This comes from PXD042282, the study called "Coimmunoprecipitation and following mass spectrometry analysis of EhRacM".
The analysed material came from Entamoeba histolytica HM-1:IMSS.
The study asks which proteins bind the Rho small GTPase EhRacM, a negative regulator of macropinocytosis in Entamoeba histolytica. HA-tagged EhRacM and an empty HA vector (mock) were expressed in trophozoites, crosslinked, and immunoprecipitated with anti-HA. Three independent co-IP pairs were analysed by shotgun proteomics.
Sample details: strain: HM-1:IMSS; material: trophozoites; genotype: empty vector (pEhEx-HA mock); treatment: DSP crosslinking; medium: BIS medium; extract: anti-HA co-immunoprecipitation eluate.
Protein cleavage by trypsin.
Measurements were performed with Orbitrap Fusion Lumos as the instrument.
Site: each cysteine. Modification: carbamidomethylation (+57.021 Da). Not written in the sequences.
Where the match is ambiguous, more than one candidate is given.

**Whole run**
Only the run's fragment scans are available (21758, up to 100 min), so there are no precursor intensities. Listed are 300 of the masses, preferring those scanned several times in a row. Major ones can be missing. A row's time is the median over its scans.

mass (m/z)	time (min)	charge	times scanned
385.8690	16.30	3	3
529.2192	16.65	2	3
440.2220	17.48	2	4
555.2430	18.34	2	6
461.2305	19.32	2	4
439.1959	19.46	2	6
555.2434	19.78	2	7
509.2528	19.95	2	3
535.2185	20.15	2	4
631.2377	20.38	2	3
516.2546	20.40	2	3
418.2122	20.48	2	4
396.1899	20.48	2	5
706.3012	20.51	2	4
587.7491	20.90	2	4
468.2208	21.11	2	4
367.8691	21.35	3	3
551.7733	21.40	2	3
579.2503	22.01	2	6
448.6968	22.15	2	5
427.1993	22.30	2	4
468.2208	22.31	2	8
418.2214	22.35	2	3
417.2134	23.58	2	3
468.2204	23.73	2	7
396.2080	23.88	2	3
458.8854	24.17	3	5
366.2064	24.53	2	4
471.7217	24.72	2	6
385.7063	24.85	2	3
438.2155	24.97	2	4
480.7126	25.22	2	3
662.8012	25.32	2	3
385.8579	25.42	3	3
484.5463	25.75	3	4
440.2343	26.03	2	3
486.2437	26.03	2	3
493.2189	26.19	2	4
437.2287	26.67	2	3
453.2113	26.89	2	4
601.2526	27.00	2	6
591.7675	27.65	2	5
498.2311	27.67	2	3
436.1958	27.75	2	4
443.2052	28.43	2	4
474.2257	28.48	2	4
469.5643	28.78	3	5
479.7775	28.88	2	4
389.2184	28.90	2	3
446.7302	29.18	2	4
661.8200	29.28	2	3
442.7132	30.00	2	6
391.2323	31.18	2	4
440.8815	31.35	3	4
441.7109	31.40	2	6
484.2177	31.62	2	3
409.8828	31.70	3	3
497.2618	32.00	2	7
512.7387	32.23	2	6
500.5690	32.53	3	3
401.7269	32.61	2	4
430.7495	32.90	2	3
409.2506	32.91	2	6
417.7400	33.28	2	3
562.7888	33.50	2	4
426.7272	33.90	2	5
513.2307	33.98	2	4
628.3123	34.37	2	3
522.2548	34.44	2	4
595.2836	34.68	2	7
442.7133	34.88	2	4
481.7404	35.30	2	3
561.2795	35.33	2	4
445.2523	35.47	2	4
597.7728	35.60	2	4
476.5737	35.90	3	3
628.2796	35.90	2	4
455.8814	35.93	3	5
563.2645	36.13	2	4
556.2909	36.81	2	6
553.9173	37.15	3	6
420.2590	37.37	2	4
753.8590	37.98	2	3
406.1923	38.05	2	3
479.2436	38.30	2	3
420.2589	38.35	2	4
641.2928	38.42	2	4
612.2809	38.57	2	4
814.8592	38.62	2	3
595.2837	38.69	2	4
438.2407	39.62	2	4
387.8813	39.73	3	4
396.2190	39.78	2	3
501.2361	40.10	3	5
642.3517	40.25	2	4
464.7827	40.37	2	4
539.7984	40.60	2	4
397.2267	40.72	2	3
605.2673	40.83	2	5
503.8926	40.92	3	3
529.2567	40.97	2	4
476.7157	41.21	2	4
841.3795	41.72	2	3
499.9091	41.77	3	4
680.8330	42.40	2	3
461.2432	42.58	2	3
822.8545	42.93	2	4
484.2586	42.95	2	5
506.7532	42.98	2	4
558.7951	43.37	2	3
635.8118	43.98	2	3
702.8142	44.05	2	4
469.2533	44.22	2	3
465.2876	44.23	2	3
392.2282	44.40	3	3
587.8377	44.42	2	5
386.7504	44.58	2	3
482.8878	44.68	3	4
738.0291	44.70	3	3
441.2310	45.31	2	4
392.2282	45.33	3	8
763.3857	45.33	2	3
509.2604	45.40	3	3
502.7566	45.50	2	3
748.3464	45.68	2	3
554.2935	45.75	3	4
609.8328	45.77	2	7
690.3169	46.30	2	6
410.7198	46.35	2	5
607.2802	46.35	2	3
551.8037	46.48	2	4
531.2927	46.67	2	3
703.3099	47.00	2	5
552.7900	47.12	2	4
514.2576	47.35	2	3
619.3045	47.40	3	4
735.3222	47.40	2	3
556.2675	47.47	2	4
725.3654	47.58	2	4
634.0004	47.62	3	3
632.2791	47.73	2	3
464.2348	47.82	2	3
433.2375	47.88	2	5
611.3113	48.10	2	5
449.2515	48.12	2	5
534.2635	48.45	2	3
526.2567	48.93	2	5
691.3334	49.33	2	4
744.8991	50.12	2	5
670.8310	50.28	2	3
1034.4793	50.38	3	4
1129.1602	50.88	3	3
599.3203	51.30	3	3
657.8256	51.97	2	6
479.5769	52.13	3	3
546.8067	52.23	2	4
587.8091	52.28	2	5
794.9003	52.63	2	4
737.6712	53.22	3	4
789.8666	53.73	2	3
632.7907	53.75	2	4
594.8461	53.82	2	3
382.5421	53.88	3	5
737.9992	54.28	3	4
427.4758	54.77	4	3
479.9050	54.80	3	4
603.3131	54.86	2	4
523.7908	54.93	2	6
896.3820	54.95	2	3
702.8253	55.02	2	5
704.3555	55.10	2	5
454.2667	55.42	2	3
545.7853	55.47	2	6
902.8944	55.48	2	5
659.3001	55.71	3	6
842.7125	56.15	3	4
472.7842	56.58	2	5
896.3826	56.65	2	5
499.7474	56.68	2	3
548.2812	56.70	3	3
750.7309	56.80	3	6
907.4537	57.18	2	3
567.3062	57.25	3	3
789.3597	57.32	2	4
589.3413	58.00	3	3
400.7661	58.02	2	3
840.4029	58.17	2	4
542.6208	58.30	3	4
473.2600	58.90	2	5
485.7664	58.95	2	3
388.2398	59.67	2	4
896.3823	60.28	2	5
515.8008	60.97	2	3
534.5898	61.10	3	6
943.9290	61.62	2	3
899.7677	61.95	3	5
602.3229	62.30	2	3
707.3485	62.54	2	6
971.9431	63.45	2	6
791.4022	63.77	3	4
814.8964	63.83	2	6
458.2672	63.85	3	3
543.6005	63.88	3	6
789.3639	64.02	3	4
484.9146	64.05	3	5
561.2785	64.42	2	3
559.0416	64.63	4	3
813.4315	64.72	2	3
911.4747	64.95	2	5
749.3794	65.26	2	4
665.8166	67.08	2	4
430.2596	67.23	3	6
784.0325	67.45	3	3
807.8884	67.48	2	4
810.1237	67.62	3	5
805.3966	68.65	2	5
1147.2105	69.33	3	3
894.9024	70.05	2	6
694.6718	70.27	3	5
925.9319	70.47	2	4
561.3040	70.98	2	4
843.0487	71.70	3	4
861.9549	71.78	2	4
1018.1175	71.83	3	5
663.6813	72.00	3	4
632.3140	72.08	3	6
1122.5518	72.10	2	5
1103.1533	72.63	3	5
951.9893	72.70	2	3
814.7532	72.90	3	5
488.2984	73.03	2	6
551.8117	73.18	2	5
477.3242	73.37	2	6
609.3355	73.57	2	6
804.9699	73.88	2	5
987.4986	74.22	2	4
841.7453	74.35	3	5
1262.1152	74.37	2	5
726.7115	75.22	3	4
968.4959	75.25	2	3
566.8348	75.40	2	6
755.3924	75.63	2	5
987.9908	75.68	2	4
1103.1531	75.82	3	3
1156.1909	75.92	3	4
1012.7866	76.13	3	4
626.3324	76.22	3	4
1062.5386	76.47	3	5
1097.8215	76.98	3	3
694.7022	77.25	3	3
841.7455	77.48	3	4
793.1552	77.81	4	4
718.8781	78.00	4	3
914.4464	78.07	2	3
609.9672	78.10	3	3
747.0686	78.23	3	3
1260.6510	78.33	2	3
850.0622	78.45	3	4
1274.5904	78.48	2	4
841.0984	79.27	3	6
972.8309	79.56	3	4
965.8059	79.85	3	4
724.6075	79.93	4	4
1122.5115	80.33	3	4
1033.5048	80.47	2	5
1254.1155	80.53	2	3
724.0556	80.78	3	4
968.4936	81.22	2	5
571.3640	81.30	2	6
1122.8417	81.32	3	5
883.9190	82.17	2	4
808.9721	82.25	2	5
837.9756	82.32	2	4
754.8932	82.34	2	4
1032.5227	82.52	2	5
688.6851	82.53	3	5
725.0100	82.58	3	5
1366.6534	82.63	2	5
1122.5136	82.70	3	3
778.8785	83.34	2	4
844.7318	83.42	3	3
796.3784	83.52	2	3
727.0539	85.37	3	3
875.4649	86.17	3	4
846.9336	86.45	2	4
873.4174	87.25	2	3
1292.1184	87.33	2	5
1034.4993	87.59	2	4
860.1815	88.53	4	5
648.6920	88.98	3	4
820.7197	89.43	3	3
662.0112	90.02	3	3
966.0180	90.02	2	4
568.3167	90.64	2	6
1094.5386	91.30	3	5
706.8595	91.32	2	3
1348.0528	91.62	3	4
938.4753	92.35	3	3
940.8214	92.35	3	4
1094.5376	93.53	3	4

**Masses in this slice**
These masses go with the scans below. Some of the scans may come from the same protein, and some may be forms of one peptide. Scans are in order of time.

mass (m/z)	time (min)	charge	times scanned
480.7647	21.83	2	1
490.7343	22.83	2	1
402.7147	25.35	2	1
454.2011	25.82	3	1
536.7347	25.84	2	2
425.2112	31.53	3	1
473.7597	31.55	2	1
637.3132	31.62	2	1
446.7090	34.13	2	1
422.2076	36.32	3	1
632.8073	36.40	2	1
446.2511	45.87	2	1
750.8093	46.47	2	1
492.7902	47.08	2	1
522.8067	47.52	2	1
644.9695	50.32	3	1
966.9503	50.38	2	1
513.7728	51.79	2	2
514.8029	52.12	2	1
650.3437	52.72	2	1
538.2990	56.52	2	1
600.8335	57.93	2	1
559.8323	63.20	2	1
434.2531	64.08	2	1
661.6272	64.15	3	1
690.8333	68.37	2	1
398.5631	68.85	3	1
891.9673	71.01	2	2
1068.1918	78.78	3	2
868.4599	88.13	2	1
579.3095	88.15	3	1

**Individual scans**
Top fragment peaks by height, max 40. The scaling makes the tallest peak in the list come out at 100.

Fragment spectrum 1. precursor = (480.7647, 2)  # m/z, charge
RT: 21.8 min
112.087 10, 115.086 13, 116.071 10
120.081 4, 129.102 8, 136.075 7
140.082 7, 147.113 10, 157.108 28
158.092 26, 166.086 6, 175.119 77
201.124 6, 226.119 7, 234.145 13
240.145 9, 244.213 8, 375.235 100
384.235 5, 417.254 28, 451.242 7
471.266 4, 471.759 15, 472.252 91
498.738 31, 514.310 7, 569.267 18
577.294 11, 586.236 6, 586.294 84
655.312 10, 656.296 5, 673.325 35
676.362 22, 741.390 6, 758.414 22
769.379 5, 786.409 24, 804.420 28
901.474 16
What each peak is:
175.119 y1 +R
375.235 y3 +SL
577.294 y5 +SD
676.362 y6 +V
804.420 y7 +Q
384.235 b3 +RQV
471.266 b4 +S
586.294 b5 +D
673.325 b6 +S
786.409 b7 +L
157.108 y1-18
158.092 y1-17
569.267 b5-17
655.312 b6-18
656.296 b6-17
769.379 b7-17
758.414 a7
471.759 p-18(2+)
472.252 p-17(2+)
201.124 internal SL
112.087 immonium R-17
Leading candidate: RQVSDSLR
Confidence: near certain
Source protein: Proteasome subunit beta (EHI_078710, C4M4F3)

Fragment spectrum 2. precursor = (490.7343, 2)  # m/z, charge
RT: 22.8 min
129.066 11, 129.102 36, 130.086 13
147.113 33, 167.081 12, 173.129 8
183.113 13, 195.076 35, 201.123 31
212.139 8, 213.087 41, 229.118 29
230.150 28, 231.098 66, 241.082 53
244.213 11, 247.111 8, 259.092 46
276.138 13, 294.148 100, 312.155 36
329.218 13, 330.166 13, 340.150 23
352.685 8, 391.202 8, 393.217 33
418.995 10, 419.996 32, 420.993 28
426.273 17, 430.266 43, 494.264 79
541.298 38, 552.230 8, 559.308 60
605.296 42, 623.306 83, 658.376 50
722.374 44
What each peak is:
147.113 y1 +K
294.148 y2 +M[Oxidation]
393.217 y3 +V
494.264 y4 +T
623.306 y5 +E
312.155 y5(2+)
722.374 y6 +V
259.092 b2 +EE
129.102 y1-18
130.086 y1-17
230.150 y2-64
276.138 y2-18
329.218 y3-64
430.266 y4-64
559.308 y5-64
605.296 y5-18
658.376 y6-64
352.685 y6-18(2+)
241.082 b2-18
340.150 b3-18
231.098 a2
330.166 a3
173.129 internal TV-28
183.113 internal TV-18
201.123 internal TV
229.118 internal EV
247.111 internal VM[Oxidation]
Leading candidate: EEVETVM[Oxidation]K
Confidence: near certain
Source protein: 3-ketoacyl-CoA synthase (EHI_112870, C4M9M6)

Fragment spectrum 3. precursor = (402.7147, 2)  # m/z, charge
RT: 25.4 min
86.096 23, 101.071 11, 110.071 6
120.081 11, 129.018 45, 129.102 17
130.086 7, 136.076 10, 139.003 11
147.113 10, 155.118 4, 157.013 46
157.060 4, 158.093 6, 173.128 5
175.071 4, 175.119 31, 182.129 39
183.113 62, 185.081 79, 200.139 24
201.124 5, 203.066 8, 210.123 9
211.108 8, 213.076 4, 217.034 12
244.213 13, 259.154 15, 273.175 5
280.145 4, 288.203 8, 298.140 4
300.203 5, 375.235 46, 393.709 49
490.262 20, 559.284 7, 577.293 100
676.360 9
Compared with scan 1, this peptide measures about 156.10 Da lighter. Shared peaks include that scan's y1, y3, y5 and y6.
What each peak is:
175.119 y1 +R
288.203 y2 +L
375.235 y3 +S
490.262 y4 +D
577.293 y5 +S
676.360 y6 +V
158.093 y1-17
559.284 y5-18
280.145 y5-18(2+)
210.123 b2-18
211.108 b2-17
298.140 b3-17
101.071 a1
200.139 a2
393.709 p-18(2+)
173.128 internal SL-28
175.071 internal SD-28
183.113 internal SL-18
201.124 internal SL
203.066 internal SD
86.096 immonium L/I
Leading candidate: QVSDSLR
Confidence: near certain
Source protein: Proteasome subunit beta (EHI_078710, C4M4F3)

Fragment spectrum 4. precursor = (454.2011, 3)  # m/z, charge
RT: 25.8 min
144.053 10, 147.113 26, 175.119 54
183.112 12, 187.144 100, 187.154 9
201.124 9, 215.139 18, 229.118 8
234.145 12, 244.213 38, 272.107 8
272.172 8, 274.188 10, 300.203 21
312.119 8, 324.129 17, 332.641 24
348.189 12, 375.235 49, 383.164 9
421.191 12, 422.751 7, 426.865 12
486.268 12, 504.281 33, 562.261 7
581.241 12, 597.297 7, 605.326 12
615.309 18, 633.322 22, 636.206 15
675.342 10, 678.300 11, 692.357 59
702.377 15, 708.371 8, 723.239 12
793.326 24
What each peak is:
175.119 y1 +R
274.188 y2 +V
375.235 y3 +T
504.281 y4 +E
633.322 y5 +E
581.241 b4
486.268 y4-18
615.309 y5-18
272.107 b2-17
Leading candidate: CKYEM[Oxidation]EETVR
Confidence: near certain
Source protein: 3-ketoacyl-CoA synthase (EHI_112870, C4M9M6)

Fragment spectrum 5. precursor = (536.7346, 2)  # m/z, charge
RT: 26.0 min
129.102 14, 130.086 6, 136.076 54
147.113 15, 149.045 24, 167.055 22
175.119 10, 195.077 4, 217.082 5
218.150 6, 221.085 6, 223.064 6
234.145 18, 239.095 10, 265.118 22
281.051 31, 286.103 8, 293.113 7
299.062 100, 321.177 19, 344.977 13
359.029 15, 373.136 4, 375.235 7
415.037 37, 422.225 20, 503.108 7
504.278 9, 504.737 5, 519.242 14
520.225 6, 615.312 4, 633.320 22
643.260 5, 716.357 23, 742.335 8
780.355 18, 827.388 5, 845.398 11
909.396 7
Compared with scan 4, the neutral mass is about 288.13 Da lighter. Recurring here: scan 4's y1, y3, y4 and y5. Moved by the same mass: scan 4's b4 to 293.113 (b2 here).
What each peak is:
175.119 y1 +R
375.235 y3 +TV
504.278 y4 +E
633.320 y5 +E
780.355 y6 +M[Oxidation]
909.396 y7 +E
293.113 b2 +YE
615.312 y5-18
716.357 y6-64
845.398 y7-64
265.118 a2
504.737 p-64(2+)
136.076 immonium Y
Leading candidate: YEM[Oxidation]EETVR
Confidence: near certain
Source protein: 3-ketoacyl-CoA synthase (EHI_112870, C4M9M6)

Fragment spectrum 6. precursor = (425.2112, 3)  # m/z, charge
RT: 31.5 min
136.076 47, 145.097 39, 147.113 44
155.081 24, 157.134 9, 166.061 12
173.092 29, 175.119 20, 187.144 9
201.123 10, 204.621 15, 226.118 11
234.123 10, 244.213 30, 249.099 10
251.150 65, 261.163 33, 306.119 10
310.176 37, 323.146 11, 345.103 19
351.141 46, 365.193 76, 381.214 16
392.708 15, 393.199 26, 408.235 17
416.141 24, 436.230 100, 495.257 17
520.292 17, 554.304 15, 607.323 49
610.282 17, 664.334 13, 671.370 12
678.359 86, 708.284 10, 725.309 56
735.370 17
What each peak is:
147.113 y1 +K
310.176 y2 +Y
381.214 y3 +A
495.257 y4 +N
610.282 y5 +D
725.309 y6 +D
251.150 b2 +IH
365.193 b3 +N
436.230 b4 +A
708.284 y6-17
408.235 a4
323.146 internal HNA
345.103 internal DDN
416.141 internal DDNA
136.076 immonium Y
Leading candidate: IHNAIDDNAYK
Confidence: near certain
Source protein: 3-ketoacyl-CoA synthase (EHI_112870, C4M9M6)

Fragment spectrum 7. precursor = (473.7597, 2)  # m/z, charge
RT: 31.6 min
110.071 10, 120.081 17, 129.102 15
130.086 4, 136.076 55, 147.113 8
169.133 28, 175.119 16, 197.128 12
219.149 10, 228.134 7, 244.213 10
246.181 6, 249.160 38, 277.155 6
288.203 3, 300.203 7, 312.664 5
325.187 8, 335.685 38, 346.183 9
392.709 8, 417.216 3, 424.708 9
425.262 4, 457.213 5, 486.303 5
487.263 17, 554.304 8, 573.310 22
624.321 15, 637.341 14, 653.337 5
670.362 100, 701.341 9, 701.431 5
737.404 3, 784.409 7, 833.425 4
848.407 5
What each peak is:
175.119 y1 +R
346.183 y3 +GN
573.310 y5 +VQ
670.362 y6 +P
335.685 y6(2+)
833.425 y7 +Y
417.216 y7(2+)
277.155 b2 +IY
457.213 y4-17
653.337 y6-17
249.160 a2
169.133 internal PV-28
197.128 internal PV
228.134 internal VQ
325.187 internal PVQ
136.076 immonium Y
Leading candidate: IYPVQGNR
Confidence: near certain
Source protein: Proteasome subunit beta (EHI_078710, C4M4F3)

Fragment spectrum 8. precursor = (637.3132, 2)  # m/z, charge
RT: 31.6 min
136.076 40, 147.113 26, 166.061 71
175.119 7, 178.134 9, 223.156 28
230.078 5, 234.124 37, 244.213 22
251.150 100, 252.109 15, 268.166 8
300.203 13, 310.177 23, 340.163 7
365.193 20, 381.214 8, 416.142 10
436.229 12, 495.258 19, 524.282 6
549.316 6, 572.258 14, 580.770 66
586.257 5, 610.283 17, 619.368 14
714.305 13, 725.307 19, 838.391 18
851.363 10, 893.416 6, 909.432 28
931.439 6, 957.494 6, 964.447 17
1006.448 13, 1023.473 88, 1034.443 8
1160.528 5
The same neutral mass as scan 6, at another charge and at about the same time. Recurring here: that scan's b3, b4, y1, y2, y3, y4, y5 and y6.
What each peak is:
147.113 y1 +K
310.177 y2 +Y
381.214 y3 +A
495.258 y4 +N
610.283 y5 +D
725.307 y6 +D
838.391 y7 +I
909.432 y8 +A
1023.473 y9 +N
1160.528 y10 +H
580.770 y10(2+)
251.150 b2 +IH
365.193 b3 +N
436.229 b4 +A
549.316 b5 +I
893.416 b8 +DDN
964.447 b9 +A
1006.448 y9-17
572.258 y10-17(2+)
223.156 a2
230.078 internal DN
252.109 internal HN
416.142 internal DDNA
136.076 immonium Y
Leading candidate: IHNAIDDNAYK
Confidence: near certain
Source protein: 3-ketoacyl-CoA synthase (EHI_112870, C4M9M6)

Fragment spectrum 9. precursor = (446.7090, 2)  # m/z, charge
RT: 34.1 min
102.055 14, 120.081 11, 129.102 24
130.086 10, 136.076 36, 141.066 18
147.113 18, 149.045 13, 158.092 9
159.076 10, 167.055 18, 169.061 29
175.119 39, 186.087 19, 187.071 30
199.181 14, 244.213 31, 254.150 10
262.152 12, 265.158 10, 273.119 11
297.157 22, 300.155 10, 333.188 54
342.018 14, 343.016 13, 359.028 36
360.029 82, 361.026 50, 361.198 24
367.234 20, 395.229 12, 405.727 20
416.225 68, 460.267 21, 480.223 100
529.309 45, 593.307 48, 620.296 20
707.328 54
What each peak is:
175.119 y1 +R
361.198 y2 +W
460.267 y3 +V
620.296 y4 +C
707.328 y5 +S
186.087 b2 +AN
273.119 b3 +S
169.061 b2-17
158.092 a2
Leading candidate: ANSCVWR
Confidence: near certain
Source protein: 3-ketoacyl-CoA synthase (EHI_112870, C4M9M6)
Likely also present: EGLIM[Oxidation]ASR [z=2] - b2 187.071, y2 262.152, b3 300.155, y3 333.188, y4 480.223, y5 593.307

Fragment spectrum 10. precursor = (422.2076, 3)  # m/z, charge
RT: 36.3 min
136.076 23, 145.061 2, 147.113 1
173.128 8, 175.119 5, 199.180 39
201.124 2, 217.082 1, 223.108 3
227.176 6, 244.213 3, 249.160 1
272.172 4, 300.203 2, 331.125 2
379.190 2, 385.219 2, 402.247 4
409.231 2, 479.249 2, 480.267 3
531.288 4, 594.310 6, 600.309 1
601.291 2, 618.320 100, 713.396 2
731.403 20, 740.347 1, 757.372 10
What each peak is:
175.119 y1 +R
272.172 y2 +P
409.231 y3 +H
480.267 y4 +A
594.310 y5 +N
757.372 y6 +Y
379.190 y6(2+)
479.249 y8(2+) +SI
145.061 b2 +GS
740.347 y6-17
136.076 immonium Y
Leading candidate: GSYSIYNAHPR
Confidence: near certain
Source protein: Ribosomal protein S29, putative (EHI_030070, C4LW10)
Likely also present: IISENLR [z=2] - b2 227.176, y3 402.247, y4 531.288, y5 618.320, y6 731.403

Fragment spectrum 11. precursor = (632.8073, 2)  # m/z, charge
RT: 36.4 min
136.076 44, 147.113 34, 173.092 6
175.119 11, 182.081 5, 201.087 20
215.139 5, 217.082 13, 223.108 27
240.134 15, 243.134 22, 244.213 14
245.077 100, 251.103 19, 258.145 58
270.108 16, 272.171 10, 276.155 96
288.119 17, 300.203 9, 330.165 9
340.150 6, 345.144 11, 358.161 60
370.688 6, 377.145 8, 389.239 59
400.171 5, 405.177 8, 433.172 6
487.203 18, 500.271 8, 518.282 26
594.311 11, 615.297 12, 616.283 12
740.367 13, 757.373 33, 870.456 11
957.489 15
The same neutral mass as scan 10, in a different charge state and at about the same time. Shared peaks include scan 10's y1, y2, y5 and y6.
What each peak is:
175.119 y1 +R
272.171 y2 +P
594.311 y5 +NAH
757.373 y6 +Y
870.456 y7 +I
957.489 y8 +S
377.145 b4-18
136.076 immonium Y
Leading candidate: GSYSIYNAHPR
Confidence: near certain
Source protein: Ribosomal protein S29, putative (EHI_030070, C4LW10)

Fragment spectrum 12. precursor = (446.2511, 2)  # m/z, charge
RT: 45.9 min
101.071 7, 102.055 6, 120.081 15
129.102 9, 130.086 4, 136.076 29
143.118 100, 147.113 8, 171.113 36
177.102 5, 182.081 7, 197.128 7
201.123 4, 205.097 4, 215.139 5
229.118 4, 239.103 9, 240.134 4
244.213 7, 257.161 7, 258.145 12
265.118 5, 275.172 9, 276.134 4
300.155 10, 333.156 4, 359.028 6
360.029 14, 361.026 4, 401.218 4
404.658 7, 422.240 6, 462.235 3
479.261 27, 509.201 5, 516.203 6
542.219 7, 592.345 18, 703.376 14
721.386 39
What each peak is:
147.113 y1 +K
275.172 y2 +Q
422.240 y3 +F
479.261 y4 +G
240.134 y4(2+)
592.345 y5 +I
721.386 y6 +E
171.113 b2 +AV
300.155 b3 +E
129.102 y1-18
130.086 y1-17
257.161 y2-18
258.145 y2-17
462.235 y4-17
703.376 y6-18
143.118 a2
177.102 internal GF-28
201.123 internal VE-28
205.097 internal GF
229.118 internal VE
276.134 internal FQ
333.156 internal GFQ
101.071 immonium Q
102.055 immonium E
120.081 immonium F
Leading candidate: AVEIGFQK
Confidence: near certain
Source protein: Ribosomal protein S29, putative (EHI_030070, C4LW10)

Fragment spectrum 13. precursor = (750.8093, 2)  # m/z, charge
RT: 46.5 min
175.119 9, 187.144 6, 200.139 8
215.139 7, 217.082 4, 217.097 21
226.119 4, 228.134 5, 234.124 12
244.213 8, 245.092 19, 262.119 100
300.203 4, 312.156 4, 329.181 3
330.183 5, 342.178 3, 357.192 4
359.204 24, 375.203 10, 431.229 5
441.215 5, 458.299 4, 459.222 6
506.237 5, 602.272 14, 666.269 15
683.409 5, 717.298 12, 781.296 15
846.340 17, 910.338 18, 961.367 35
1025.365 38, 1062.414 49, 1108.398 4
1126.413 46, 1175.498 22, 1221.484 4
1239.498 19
What each peak is:
175.119 y1 +R
359.204 y3 +PS
506.237 y4 +M[Oxidation]
666.269 y5 +C
781.296 y6 +D
910.338 y7 +E
1025.365 y8 +D
1126.413 y9 +T
1239.498 y10 +L
262.119 b2 +FN
375.203 b3 +L
342.178 y3-17
602.272 y5-64
717.298 y6-64
846.340 y7-64
961.367 y8-64
1062.414 y9-64
1108.398 y9-18
1175.498 y10-64
1221.484 y10-18
245.092 b2-17
357.192 b3-18
459.222 b4-17
234.124 a2
187.144 internal LT-28
200.139 internal NL-28
215.139 internal LT
217.082 internal TD
228.134 internal NL
329.181 internal NLT
Leading candidate: FNLTDEDCM[Oxidation]PSR
Confidence: near certain
Source protein: 3-ketoacyl-CoA synthase (EHI_112870, C4M9M6)

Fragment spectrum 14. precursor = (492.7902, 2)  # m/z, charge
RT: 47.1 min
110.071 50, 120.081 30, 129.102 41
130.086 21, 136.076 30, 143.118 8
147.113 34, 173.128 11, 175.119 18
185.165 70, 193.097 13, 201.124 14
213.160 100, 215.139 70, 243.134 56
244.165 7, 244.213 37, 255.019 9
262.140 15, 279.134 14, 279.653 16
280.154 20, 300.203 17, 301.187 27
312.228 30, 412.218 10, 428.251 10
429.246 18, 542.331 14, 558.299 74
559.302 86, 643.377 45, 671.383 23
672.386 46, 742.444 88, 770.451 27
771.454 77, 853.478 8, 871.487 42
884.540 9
What each peak is:
147.113 y1 +K
244.165 y2 +P
301.187 y3 +G
429.246 y4 +Q
542.331 y5 +I
643.377 y6 +T
742.444 y7 +V
871.487 y8 +E
243.134 b2 +IE
129.102 y1-18
130.086 y1-17
412.218 y4-17
853.478 y8-18
215.139 a2
Leading candidate: IEVTIQGPK
Confidence: near certain
Source protein: Wntless-like transmembrane domain-containing protein (EHI_056400, C4M6Z0)
Likely also present: VLVLPASQR [z=2] - y1 175.119, b2 213.160, b3 312.228, y5 558.299, y6 671.383, y7 770.451

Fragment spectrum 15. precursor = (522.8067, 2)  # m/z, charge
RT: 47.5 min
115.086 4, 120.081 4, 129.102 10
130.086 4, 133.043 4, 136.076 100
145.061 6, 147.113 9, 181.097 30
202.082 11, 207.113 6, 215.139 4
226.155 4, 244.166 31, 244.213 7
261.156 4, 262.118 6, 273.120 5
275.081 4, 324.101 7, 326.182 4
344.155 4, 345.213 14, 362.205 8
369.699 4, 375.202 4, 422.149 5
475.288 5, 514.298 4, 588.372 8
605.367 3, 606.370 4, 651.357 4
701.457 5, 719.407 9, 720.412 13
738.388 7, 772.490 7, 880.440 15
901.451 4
What each peak is:
147.113 y1 +K
261.156 y2 +N
362.205 y3 +T
475.288 y4 +L
588.372 y5 +L
701.457 y6 +I
772.490 y7 +A
145.061 b2 +SG
202.082 b3 +G
273.120 b4 +A
344.155 b5 +A
129.102 y1-18
130.086 y1-17
514.298 p-17(2+)
Leading candidate: SGGAAILLTNK
Confidence: near certain
Source protein: 3-ketoacyl-CoA synthase (EHI_112870, C4M9M6)

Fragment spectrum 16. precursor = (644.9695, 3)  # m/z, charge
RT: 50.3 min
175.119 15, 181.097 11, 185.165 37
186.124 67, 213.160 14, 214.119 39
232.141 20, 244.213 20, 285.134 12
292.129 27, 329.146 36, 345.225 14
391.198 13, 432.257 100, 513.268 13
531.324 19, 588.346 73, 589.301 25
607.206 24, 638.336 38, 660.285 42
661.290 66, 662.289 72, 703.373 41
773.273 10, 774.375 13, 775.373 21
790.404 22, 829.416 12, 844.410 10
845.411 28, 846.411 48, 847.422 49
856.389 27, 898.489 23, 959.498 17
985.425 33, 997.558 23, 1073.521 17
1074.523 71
What each peak is:
175.119 y1 +R
232.141 y2 +G
345.225 y3 +I
432.257 y4 +S
531.324 y5 +V
588.346 y6 +G
703.373 y7 +D
790.404 y8 +S
847.422 y9 +G
661.290 y13(2+)
213.160 b2 +VI
856.389 b7
985.425 b8 +E
829.416 y9-18
185.165 a2
285.134 internal FH
Leading candidate: VIFHDEDETGSDGVSIGR
Confidence: near certain
Source protein: 3-ketoacyl-CoA synthase (EHI_112870, C4M9M6)
Likely also present: YQVFLPHTAGR [z=2] - b2 292.129, b3 391.198, y6 638.336, y8 898.489, y9 997.558

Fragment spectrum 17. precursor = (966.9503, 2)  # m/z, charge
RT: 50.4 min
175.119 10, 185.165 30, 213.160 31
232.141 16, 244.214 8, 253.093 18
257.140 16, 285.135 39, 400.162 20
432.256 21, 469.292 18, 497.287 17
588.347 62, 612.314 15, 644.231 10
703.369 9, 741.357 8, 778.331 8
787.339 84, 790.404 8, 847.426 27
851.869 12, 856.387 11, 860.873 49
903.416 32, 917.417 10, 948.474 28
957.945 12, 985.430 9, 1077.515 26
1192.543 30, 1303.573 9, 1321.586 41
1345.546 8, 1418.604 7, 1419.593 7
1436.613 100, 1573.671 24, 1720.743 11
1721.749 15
Same neutral mass as scan 16, in a different charge state and at about the same time. The peaks in common include scan 16's b8, y1, y2, y4, y6, y7, y8 and y9.
What each peak is:
175.119 y1 +R
232.141 y2 +G
432.256 y4 +SI
588.347 y6 +GV
703.369 y7 +D
790.404 y8 +S
847.426 y9 +G
948.474 y10 +T
1077.515 y11 +E
1192.543 y12 +D
1321.586 y13 +E
1436.613 y14 +D
1573.671 y15 +H
787.339 y15(2+)
1720.743 y16 +F
860.873 y16(2+)
917.417 y17(2+) +I
213.160 b2 +VI
497.287 b4 +FH
612.314 b5 +D
741.357 b6 +E
856.387 b7 +D
985.430 b8 +E
1345.546 b12
1303.573 y13-18
1418.604 y14-18
1419.593 y14-17
778.331 y15-18(2+)
851.869 y16-18(2+)
185.165 a2
469.292 a4
957.945 p-18(2+)
253.093 internal HD
257.140 internal FH-28
285.135 internal FH
400.162 internal FHD
1721.749 y16+i
Leading candidate: VIFHDEDETGSDGVSIGR
Confidence: near certain
Source protein: 3-ketoacyl-CoA synthase (EHI_112870, C4M9M6)

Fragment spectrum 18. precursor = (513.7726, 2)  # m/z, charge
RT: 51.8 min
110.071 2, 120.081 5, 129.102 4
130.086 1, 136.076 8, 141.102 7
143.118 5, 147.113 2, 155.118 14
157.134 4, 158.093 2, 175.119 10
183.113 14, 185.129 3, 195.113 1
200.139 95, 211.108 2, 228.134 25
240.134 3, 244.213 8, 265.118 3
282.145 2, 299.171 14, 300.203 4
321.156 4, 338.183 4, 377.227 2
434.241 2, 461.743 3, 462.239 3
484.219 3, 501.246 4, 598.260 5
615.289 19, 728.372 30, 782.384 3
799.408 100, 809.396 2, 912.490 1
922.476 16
What each peak is:
175.119 y1 +R
338.183 y2 +Y
501.246 y3 +Y
615.289 y4 +N
728.372 y5 +L
799.408 y6 +A
912.490 y7 +I
228.134 b2 +NI
299.171 b3 +A
158.093 y1-17
321.156 y2-17
484.219 y3-17
598.260 y4-17
782.384 y6-17
211.108 b2-17
282.145 b3-17
200.139 a2
157.134 internal IA-28
185.129 internal IA
136.076 immonium Y
Leading candidate: NIALNYYR
Confidence: near certain
Source protein: Proteasome subunit beta (EHI_078710, C4M4F3)

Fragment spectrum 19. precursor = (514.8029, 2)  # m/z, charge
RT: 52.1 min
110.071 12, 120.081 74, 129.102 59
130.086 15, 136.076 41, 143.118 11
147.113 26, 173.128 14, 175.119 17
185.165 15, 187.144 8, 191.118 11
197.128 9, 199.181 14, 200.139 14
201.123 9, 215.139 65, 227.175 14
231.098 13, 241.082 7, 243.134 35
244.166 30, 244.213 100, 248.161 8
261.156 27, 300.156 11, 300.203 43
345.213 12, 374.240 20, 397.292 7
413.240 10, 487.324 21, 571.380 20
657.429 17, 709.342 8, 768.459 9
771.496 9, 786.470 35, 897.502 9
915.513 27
What each peak is:
147.113 y1 +K
261.156 y2 +N
374.240 y3 +L
487.324 y4 +L
244.166 y4(2+)
657.429 y6 +GI
786.470 y7 +E
915.513 y8 +E
243.134 b2 +IE
129.102 y1-18
130.086 y1-17
897.502 y8-18
215.139 a2
300.156 internal EGI
413.240 internal EGIL
Leading candidate: IEEGILLNK
Confidence: near certain
Source protein: Wntless-like transmembrane domain-containing protein (EHI_056400, C4M6Z0)

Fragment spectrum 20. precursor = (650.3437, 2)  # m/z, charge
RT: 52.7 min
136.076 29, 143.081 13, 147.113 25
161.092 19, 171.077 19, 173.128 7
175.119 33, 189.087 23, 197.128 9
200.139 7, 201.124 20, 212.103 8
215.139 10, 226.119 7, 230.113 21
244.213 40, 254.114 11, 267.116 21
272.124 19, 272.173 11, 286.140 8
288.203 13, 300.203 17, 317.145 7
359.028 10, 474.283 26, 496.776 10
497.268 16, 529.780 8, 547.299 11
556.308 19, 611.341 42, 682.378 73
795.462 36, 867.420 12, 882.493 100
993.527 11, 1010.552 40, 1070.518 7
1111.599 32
What each peak is:
175.119 y1 +R
288.203 y2 +I
474.283 y3 +W
611.341 y4 +H
682.378 y5 +A
795.462 y6 +I
882.493 y7 +S
1010.552 y8 +Q
1111.599 y9 +T
556.308 y9(2+)
189.087 b2 +ST
993.527 y8-17
496.776 y8-18(2+)
497.268 y8-17(2+)
547.299 y9-18(2+)
171.077 b2-18
272.124 b3-18
161.092 a2
173.128 internal SI-28
201.124 internal SI
212.103 internal TQ-18
230.113 internal TQ
317.145 internal TQS
Leading candidate: STTQSIAHWIR
Confidence: near certain
Source protein: Proteasome subunit beta (EHI_078710, C4M4F3)

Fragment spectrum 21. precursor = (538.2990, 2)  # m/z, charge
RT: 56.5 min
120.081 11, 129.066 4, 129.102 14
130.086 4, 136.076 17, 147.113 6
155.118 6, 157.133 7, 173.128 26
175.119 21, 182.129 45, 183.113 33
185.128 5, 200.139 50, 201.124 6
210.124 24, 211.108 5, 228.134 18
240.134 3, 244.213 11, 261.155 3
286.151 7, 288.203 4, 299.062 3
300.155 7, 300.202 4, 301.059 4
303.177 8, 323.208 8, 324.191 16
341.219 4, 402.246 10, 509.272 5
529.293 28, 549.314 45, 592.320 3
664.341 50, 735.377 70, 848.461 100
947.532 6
What each peak is:
175.119 y1 +R
303.177 y2 +Q
402.246 y3 +V
549.314 y4 +F
664.341 y5 +D
735.377 y6 +A
848.461 y7 +L
947.532 y8 +V
228.134 b2 +QV
341.219 b3 +L
286.151 y2-17
210.124 b2-18
211.108 b2-17
323.208 b3-18
324.191 b3-17
509.272 b5-18
200.139 a2
529.293 p-18(2+)
157.133 internal LA-28
185.128 internal LA
300.155 internal LAD
120.081 immonium F
Leading candidate: QVLADFVQR
Confidence: near certain
Source protein: Proteasome subunit beta (EHI_078710, C4M4F3)

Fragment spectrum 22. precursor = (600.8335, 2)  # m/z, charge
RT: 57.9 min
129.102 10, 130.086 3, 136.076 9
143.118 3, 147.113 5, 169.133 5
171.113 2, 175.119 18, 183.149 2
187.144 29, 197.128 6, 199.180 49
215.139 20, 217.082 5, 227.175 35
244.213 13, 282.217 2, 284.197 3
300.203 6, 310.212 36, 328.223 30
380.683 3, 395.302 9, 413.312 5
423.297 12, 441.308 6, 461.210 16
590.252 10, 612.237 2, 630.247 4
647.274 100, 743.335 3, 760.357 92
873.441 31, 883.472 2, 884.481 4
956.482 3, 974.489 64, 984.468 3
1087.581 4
What each peak is:
175.119 y1 +R
461.210 y4 +GND
590.252 y5 +E
647.274 y6 +G
760.357 y7 +I
380.683 y7(2+)
873.441 y8 +I
974.489 y9 +T
1087.581 y10 +L
227.175 b2 +LL
328.223 b3 +T
441.308 b4 +I
630.247 y6-17
743.335 y7-17
956.482 y9-18
310.212 b3-18
423.297 b4-18
199.180 a2
413.312 a4
143.118 internal IG-28
171.113 internal IG
187.144 internal LT-28
197.128 internal LT-18
215.139 internal LT
284.197 internal IIG
Leading candidate: LLTIIGEGNDR
Confidence: near certain
Source protein: Proteasome subunit beta (EHI_078710, C4M4F3)

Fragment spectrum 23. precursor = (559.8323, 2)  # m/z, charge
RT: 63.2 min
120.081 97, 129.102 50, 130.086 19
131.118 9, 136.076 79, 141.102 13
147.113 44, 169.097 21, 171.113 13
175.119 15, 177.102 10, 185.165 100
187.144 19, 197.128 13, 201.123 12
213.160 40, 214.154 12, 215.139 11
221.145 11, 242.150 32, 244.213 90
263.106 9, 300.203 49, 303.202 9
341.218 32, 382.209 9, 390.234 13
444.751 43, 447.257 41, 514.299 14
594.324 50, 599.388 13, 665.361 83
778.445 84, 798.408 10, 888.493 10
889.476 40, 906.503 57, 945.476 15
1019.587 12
What each peak is:
147.113 y1 +K
303.202 y3 +GV
390.234 y4 +S
447.257 y5 +G
594.324 y6 +F
665.361 y7 +A
778.445 y8 +L
906.503 y9 +Q
1019.587 y10 +L
213.160 b2 +VL
341.218 b3 +Q
129.102 y1-18
130.086 y1-17
888.493 y9-18
889.476 y9-17
444.751 y9-18(2+)
185.165 a2
214.154 internal LQ-28
242.150 internal LQ
120.081 immonium F
Leading candidate: VLQLAFGSGVK
Confidence: near certain
Source protein: 3-ketoacyl-CoA synthase (EHI_112870, C4M9M6)

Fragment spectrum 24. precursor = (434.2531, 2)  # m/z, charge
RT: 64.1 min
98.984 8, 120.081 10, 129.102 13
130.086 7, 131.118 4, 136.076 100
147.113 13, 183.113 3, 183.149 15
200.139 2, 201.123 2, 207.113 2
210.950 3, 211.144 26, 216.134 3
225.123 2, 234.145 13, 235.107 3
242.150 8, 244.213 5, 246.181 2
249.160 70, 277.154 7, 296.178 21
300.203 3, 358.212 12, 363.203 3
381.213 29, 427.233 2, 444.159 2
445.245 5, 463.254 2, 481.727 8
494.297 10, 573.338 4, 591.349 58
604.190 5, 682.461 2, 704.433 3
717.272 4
What each peak is:
147.113 y1 +K
234.145 y2 +S
381.213 y3 +F
494.297 y4 +L
591.349 y5 +P
296.178 y5(2+)
704.433 y6 +L
277.154 b2 +YL
129.102 y1-18
130.086 y1-17
216.134 y2-18
363.203 y3-18
573.338 y5-18
249.160 a2
183.149 internal LP-28
207.113 internal FS-28
211.144 internal LP
235.107 internal FS
358.212 internal PLF
445.245 internal PLFS
120.081 immonium F
136.076 immonium Y
Leading candidate: YLPLFSK
Confidence: near certain
Source protein: 3-ketoacyl-CoA synthase (EHI_112870, C4M9M6)

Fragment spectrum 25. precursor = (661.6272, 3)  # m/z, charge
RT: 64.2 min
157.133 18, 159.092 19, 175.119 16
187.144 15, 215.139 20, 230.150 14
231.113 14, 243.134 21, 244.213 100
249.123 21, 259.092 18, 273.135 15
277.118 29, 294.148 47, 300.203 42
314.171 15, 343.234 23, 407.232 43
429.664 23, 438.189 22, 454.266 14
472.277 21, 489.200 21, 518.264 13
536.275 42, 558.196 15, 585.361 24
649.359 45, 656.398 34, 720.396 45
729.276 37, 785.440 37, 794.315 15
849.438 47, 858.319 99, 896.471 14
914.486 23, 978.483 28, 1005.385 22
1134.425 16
What each peak is:
294.148 y2 +M[Oxidation]K
407.232 y3 +L
536.275 y4 +E
649.359 y5 +L
720.396 y6 +A
849.438 y7 +E
978.483 y8 +E
438.189 b3 +NWH
729.276 b6 +SGM[Oxidation]
858.319 b7 +E
429.664 b7(2+)
1005.385 b8 +F
1134.425 b9 +E
230.150 y2-64
277.118 y2-17
343.234 y3-64
472.277 y4-64
518.264 y4-18
585.361 y5-64
656.398 y6-64
785.440 y7-64
914.486 y8-64
273.135 a2
215.139 internal LE-28
243.134 internal LE
259.092 internal EE
314.171 internal EAL
159.092 immonium W
Leading candidate: NWHSGM[Oxidation]EFEEALELM[Oxidation]K
Confidence: near certain
Source protein: Proteasome subunit beta (EHI_078710, C4M4F3)

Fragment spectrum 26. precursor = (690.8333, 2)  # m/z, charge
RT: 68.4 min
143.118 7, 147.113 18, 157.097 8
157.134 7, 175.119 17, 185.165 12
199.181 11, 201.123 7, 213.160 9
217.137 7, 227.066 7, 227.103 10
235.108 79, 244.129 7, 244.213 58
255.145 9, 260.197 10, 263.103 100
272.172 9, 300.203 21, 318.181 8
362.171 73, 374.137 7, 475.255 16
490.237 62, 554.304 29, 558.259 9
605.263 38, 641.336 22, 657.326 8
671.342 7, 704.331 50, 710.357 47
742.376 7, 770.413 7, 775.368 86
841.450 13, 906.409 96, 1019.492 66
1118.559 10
What each peak is:
175.119 y1 +R
490.237 y5
605.263 y6 +D
704.331 y7 +V
775.368 y8 +A
906.409 y9 +M
1019.492 y10 +L
1118.559 y11 +V
263.103 b2 +DF
362.171 b3 +V
475.255 b4 +L
235.108 a2
185.165 internal VL-28
213.160 internal VL
Leading candidate: DFVLMAVDGNSGR
Confidence: near certain
Source protein: Proteasome subunit beta (EHI_078710, C4M4F3)

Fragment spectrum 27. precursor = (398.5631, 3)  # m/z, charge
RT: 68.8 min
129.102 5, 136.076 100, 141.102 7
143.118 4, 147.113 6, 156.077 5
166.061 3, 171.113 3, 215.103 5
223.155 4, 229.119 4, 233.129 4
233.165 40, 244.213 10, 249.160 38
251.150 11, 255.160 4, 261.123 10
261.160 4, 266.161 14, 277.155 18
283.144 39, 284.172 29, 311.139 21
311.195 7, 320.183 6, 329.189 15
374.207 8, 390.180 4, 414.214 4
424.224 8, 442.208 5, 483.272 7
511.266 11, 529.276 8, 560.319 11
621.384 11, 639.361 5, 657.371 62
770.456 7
What each peak is:
147.113 y1 +K
284.172 y2 +H
560.319 y4 +YL
657.371 y5 +P
329.189 y5(2+)
770.456 y6 +I
277.155 b2 +LY
424.224 b3 +F
129.102 y1-18
266.161 y2-18
249.160 a2
223.155 internal LH-28
233.129 internal PY-28
233.165 internal FI-28
251.150 internal LH
261.123 internal PY
261.160 internal FI
283.144 internal YF-28
311.139 internal YF
374.207 internal IPY
414.214 internal YLH
511.266 internal PYLH
136.076 immonium Y
Leading candidate: LYFIPYLHK
Confidence: near certain
Source protein: Wntless-like transmembrane domain-containing protein (EHI_056400, C4M6Z0)

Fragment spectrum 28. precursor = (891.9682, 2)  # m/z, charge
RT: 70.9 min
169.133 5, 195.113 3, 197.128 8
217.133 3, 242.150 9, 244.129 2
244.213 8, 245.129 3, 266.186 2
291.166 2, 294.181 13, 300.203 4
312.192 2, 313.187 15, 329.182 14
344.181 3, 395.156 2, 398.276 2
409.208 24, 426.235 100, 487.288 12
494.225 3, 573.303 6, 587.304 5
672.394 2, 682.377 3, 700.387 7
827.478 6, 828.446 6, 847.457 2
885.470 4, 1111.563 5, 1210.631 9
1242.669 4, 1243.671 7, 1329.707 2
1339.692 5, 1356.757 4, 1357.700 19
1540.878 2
What each peak is:
329.182 y3 +PVN
426.235 y4 +P
573.303 y5 +F
244.129 b2 +DK
587.304 b5 +TEL
700.387 b6 +I
828.446 b7 +Q
885.470 b8 +G
1111.563 b10 +PE
1210.631 b11 +V
1357.700 b12 +F
409.208 y4-17
682.377 b6-18
1339.692 b12-18
672.394 a6
1329.707 a12
169.133 internal PV-28
195.113 internal PP
197.128 internal PV
217.133 internal FP-28
245.129 internal FP
294.181 internal PPV
344.181 internal TEL
Leading candidate: DKTELIQGPEVFPPVN
Confidence: near certain
Source protein: Proteasome subunit beta (EHI_078710, C4M4F3)
Likely also present: IQAIIGQIQESIPVGSK [z=2] - b2 242.150, y3 291.166, b3 313.187, y5 487.288, y12 1242.669

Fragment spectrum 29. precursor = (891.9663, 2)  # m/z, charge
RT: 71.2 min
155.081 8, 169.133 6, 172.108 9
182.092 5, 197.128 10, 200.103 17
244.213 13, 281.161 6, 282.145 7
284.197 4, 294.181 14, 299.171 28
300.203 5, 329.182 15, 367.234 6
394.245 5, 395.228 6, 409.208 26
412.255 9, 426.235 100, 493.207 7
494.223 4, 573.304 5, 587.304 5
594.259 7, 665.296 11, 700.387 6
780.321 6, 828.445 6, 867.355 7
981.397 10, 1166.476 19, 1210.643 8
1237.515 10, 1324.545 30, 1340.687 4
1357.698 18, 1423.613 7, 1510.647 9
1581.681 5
Same precursor as scan 28 and at about the same time. Recurring here: that scan's b5, b6, b7, b12, y3, y4 and y5.
What each peak is:
329.182 y3 +PVN
426.235 y4 +P
573.304 y5 +F
587.304 b5
700.387 b6 +I
828.445 b7 +Q
1357.698 b12
409.208 y4-17
155.081 internal GP
169.133 internal PV-28
197.128 internal PV
294.181 internal PPV
299.171 internal IQG
412.255 internal LIQG
Leading candidate: DKTELIQGPEVFPPVN
Confidence: very likely
Source protein: Proteasome subunit beta (EHI_078710, C4M4F3)

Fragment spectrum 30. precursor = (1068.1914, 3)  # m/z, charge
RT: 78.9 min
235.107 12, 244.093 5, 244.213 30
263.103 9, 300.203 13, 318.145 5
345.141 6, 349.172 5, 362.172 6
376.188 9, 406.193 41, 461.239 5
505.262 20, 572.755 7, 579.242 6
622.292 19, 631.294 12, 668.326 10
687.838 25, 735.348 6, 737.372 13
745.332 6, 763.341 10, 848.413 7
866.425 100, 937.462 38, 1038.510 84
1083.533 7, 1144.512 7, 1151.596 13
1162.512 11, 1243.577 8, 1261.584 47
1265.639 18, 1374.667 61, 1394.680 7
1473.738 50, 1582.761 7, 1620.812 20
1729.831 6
What each peak is:
349.172 y3 +SDK
406.193 y4 +G
505.262 y5 +V
668.326 y6 +Y
866.425 y8 +PT
937.462 y9 +A
1038.510 y10 +T
1151.596 y11 +I
1265.639 y12 +N
1394.680 y13 +E
1582.761 y15 +ST
1729.831 y16 +F
263.103 b2 +DF
376.188 b3 +L
763.341 b6 +YSH
1162.512 b10
1261.584 b11 +V
631.294 b11(2+)
1374.667 b12 +L
687.838 b12(2+)
1473.738 b13 +V
737.372 b13(2+)
1620.812 b14 +F
848.413 y8-18
745.332 b6-18
1144.512 b10-18
572.755 b10-18(2+)
1243.577 b11-18
622.292 b11-18(2+)
235.107 a2
735.348 a6
244.093 internal EN
345.141 internal TEN
362.172 internal PTY
461.239 internal PTYV
Leading candidate: DFLYSHPNSTVLVFSTENITAPTYVGSDK
Confidence: near certain
Source protein: 3-ketoacyl-CoA synthase (EHI_112870, C4M9M6)

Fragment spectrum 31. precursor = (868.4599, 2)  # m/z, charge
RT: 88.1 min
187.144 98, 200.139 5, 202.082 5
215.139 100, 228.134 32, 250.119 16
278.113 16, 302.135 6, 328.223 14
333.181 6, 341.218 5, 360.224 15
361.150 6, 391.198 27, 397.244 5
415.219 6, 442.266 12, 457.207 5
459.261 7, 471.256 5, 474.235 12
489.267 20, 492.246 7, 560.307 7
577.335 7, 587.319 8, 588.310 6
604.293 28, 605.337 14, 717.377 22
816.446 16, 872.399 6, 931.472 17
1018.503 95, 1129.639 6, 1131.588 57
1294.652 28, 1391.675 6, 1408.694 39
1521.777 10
What each peak is:
360.224 y3 +NVK
489.267 y4 +E
604.293 y5 +D
717.377 y6 +I
816.446 y7 +V
931.472 y8 +D
1018.503 y9 +S
1131.588 y10 +I
1294.652 y11 +Y
1408.694 y12 +N
1521.777 y13 +I
215.139 b2 +TL
328.223 b3 +I
442.266 b4 +N
471.256 y4-18
1391.675 y12-17
587.319 b5-18
187.144 a2
200.139 internal IN-28
228.134 internal IN
250.119 internal NY-28
278.113 internal NY
302.135 internal SDV
341.218 internal LIN
391.198 internal INY
415.219 internal ISDV
Leading candidate: TLINYISDVIDENVK
Confidence: near certain
Source protein: 3-ketoacyl-CoA synthase (EHI_112870, C4M9M6)

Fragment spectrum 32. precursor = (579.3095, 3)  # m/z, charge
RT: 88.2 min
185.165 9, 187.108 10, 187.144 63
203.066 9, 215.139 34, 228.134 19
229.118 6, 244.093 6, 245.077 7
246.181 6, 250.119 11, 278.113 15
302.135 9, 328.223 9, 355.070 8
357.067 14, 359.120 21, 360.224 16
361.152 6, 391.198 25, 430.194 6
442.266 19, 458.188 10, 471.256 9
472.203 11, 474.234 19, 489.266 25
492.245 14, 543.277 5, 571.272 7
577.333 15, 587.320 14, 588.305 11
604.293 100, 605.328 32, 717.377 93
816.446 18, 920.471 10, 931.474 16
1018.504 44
The same neutral mass as scan 31, at another charge and at about the same time. The peaks in common include that scan's b4, y3, y4, y5, y6, y7, y8 and y9.
What each peak is:
246.181 y2 +VK
360.224 y3 +N
489.266 y4 +E
604.293 y5 +D
717.377 y6 +I
816.446 y7 +V
931.474 y8 +D
1018.504 y9 +S
215.139 b2 +TL
328.223 b3 +I
442.266 b4 +N
605.328 b5 +Y
920.471 b8 +ISD
471.256 y4-18
587.320 b5-18
588.305 b5-17
187.144 a2
577.333 a5
203.066 internal SD
228.134 internal IN
229.118 internal ID
244.093 internal EN
245.077 internal DE
250.119 internal NY-28
278.113 internal NY
302.135 internal SDV
359.120 internal DEN
391.198 internal INY
458.188 internal DENV
472.203 internal IDEN
Leading candidate: TLINYISDVIDENVK
Confidence: near certain
Source protein: 3-ketoacyl-CoA synthase (EHI_112870, C4M9M6)

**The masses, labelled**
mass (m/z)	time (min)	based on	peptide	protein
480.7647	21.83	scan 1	RQVSDSLR	Proteasome subunit beta (C4M4F3)
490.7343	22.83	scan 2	EEVETVM[Oxidation]K	3-ketoacyl-CoA synthase (C4M9M6)
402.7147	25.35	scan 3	QVSDSLR	Proteasome subunit beta (C4M4F3)
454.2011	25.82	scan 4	CKYEM[Oxidation]EETVR	3-ketoacyl-CoA synthase (C4M9M6)
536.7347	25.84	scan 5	YEM[Oxidation]EETVR	3-ketoacyl-CoA synthase (C4M9M6)
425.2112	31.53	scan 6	IHNAIDDNAYK	3-ketoacyl-CoA synthase (C4M9M6)
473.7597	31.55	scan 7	IYPVQGNR	Proteasome subunit beta (C4M4F3)
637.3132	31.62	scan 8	IHNAIDDNAYK	3-ketoacyl-CoA synthase (C4M9M6)
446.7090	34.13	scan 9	ANSCVWR	3-ketoacyl-CoA synthase (C4M9M6)
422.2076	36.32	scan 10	GSYSIYNAHPR	Ribosomal protein S29, putative (C4LW10)
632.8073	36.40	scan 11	GSYSIYNAHPR	Ribosomal protein S29, putative (C4LW10)
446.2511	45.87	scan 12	AVEIGFQK	Ribosomal protein S29, putative (C4LW10)
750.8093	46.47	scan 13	FNLTDEDCM[Oxidation]PSR	3-ketoacyl-CoA synthase (C4M9M6)
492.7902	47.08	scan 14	IEVTIQGPK	Wntless-like transmembrane domain-containing protein (C4M6Z0)
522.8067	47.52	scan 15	SGGAAILLTNK	3-ketoacyl-CoA synthase (C4M9M6)
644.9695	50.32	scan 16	VIFHDEDETGSDGVSIGR	3-ketoacyl-CoA synthase (C4M9M6)
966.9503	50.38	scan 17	VIFHDEDETGSDGVSIGR	3-ketoacyl-CoA synthase (C4M9M6)
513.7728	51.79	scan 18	NIALNYYR	Proteasome subunit beta (C4M4F3)
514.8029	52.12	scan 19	IEEGILLNK	Wntless-like transmembrane domain-containing protein (C4M6Z0)
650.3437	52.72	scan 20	STTQSIAHWIR	Proteasome subunit beta (C4M4F3)
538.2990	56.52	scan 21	QVLADFVQR	Proteasome subunit beta (C4M4F3)
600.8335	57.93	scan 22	LLTIIGEGNDR	Proteasome subunit beta (C4M4F3)
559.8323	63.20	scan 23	VLQLAFGSGVK	3-ketoacyl-CoA synthase (C4M9M6)
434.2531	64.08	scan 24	YLPLFSK	3-ketoacyl-CoA synthase (C4M9M6)
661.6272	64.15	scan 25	NWHSGM[Oxidation]EFEEALELM[Oxidation]K	Proteasome subunit beta (C4M4F3)
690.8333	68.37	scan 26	DFVLMAVDGNSGR	Proteasome subunit beta (C4M4F3)
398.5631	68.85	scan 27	LYFIPYLHK	Wntless-like transmembrane domain-containing protein (C4M6Z0)
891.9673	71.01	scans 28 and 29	DKTELIQGPEVFPPVN	Proteasome subunit beta (C4M4F3)
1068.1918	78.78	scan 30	DFLYSHPNSTVLVFSTENITAPTYVGSDK	3-ketoacyl-CoA synthase (C4M9M6)
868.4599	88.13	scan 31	TLINYISDVIDENVK	3-ketoacyl-CoA synthase (C4M9M6)
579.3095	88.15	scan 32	TLINYISDVIDENVK	3-ketoacyl-CoA synthase (C4M9M6)

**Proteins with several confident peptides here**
- Scans 1, 3, 7, 18, 20, 21, 22, 25, 26, 28 and 29: 10 peptides of Proteasome subunit beta (EHI_078710, C4M4F3). These scans cover residues 11-23, 35-70, 75-93, 143-158 and 183-198 of its 198 residues.
- Scans 2, 4, 5, 6, 8, 9, 13, 15, 16, 17, 23, 24, 30, 31 and 32: 12 peptides of 3-ketoacyl-CoA synthase (EHI_112870, C4M9M6). These scans cover residues 170-177, 247-275, 286-296, 303-356, 362-368, 414-425 and 458-475 of its 478 residues.
- Scans 10, 11 and 12: 2 peptides of Ribosomal protein S29, putative (EHI_030070, C4LW10). These scans cover residues 2-12 and 47-54 of its 56 residues.
- Scans 14, 19 and 27: 3 peptides of Wntless-like transmembrane domain-containing protein (EHI_056400, C4M6Z0). These scans cover residues 90-98, 166-174 and 288-296 of its 459 residues.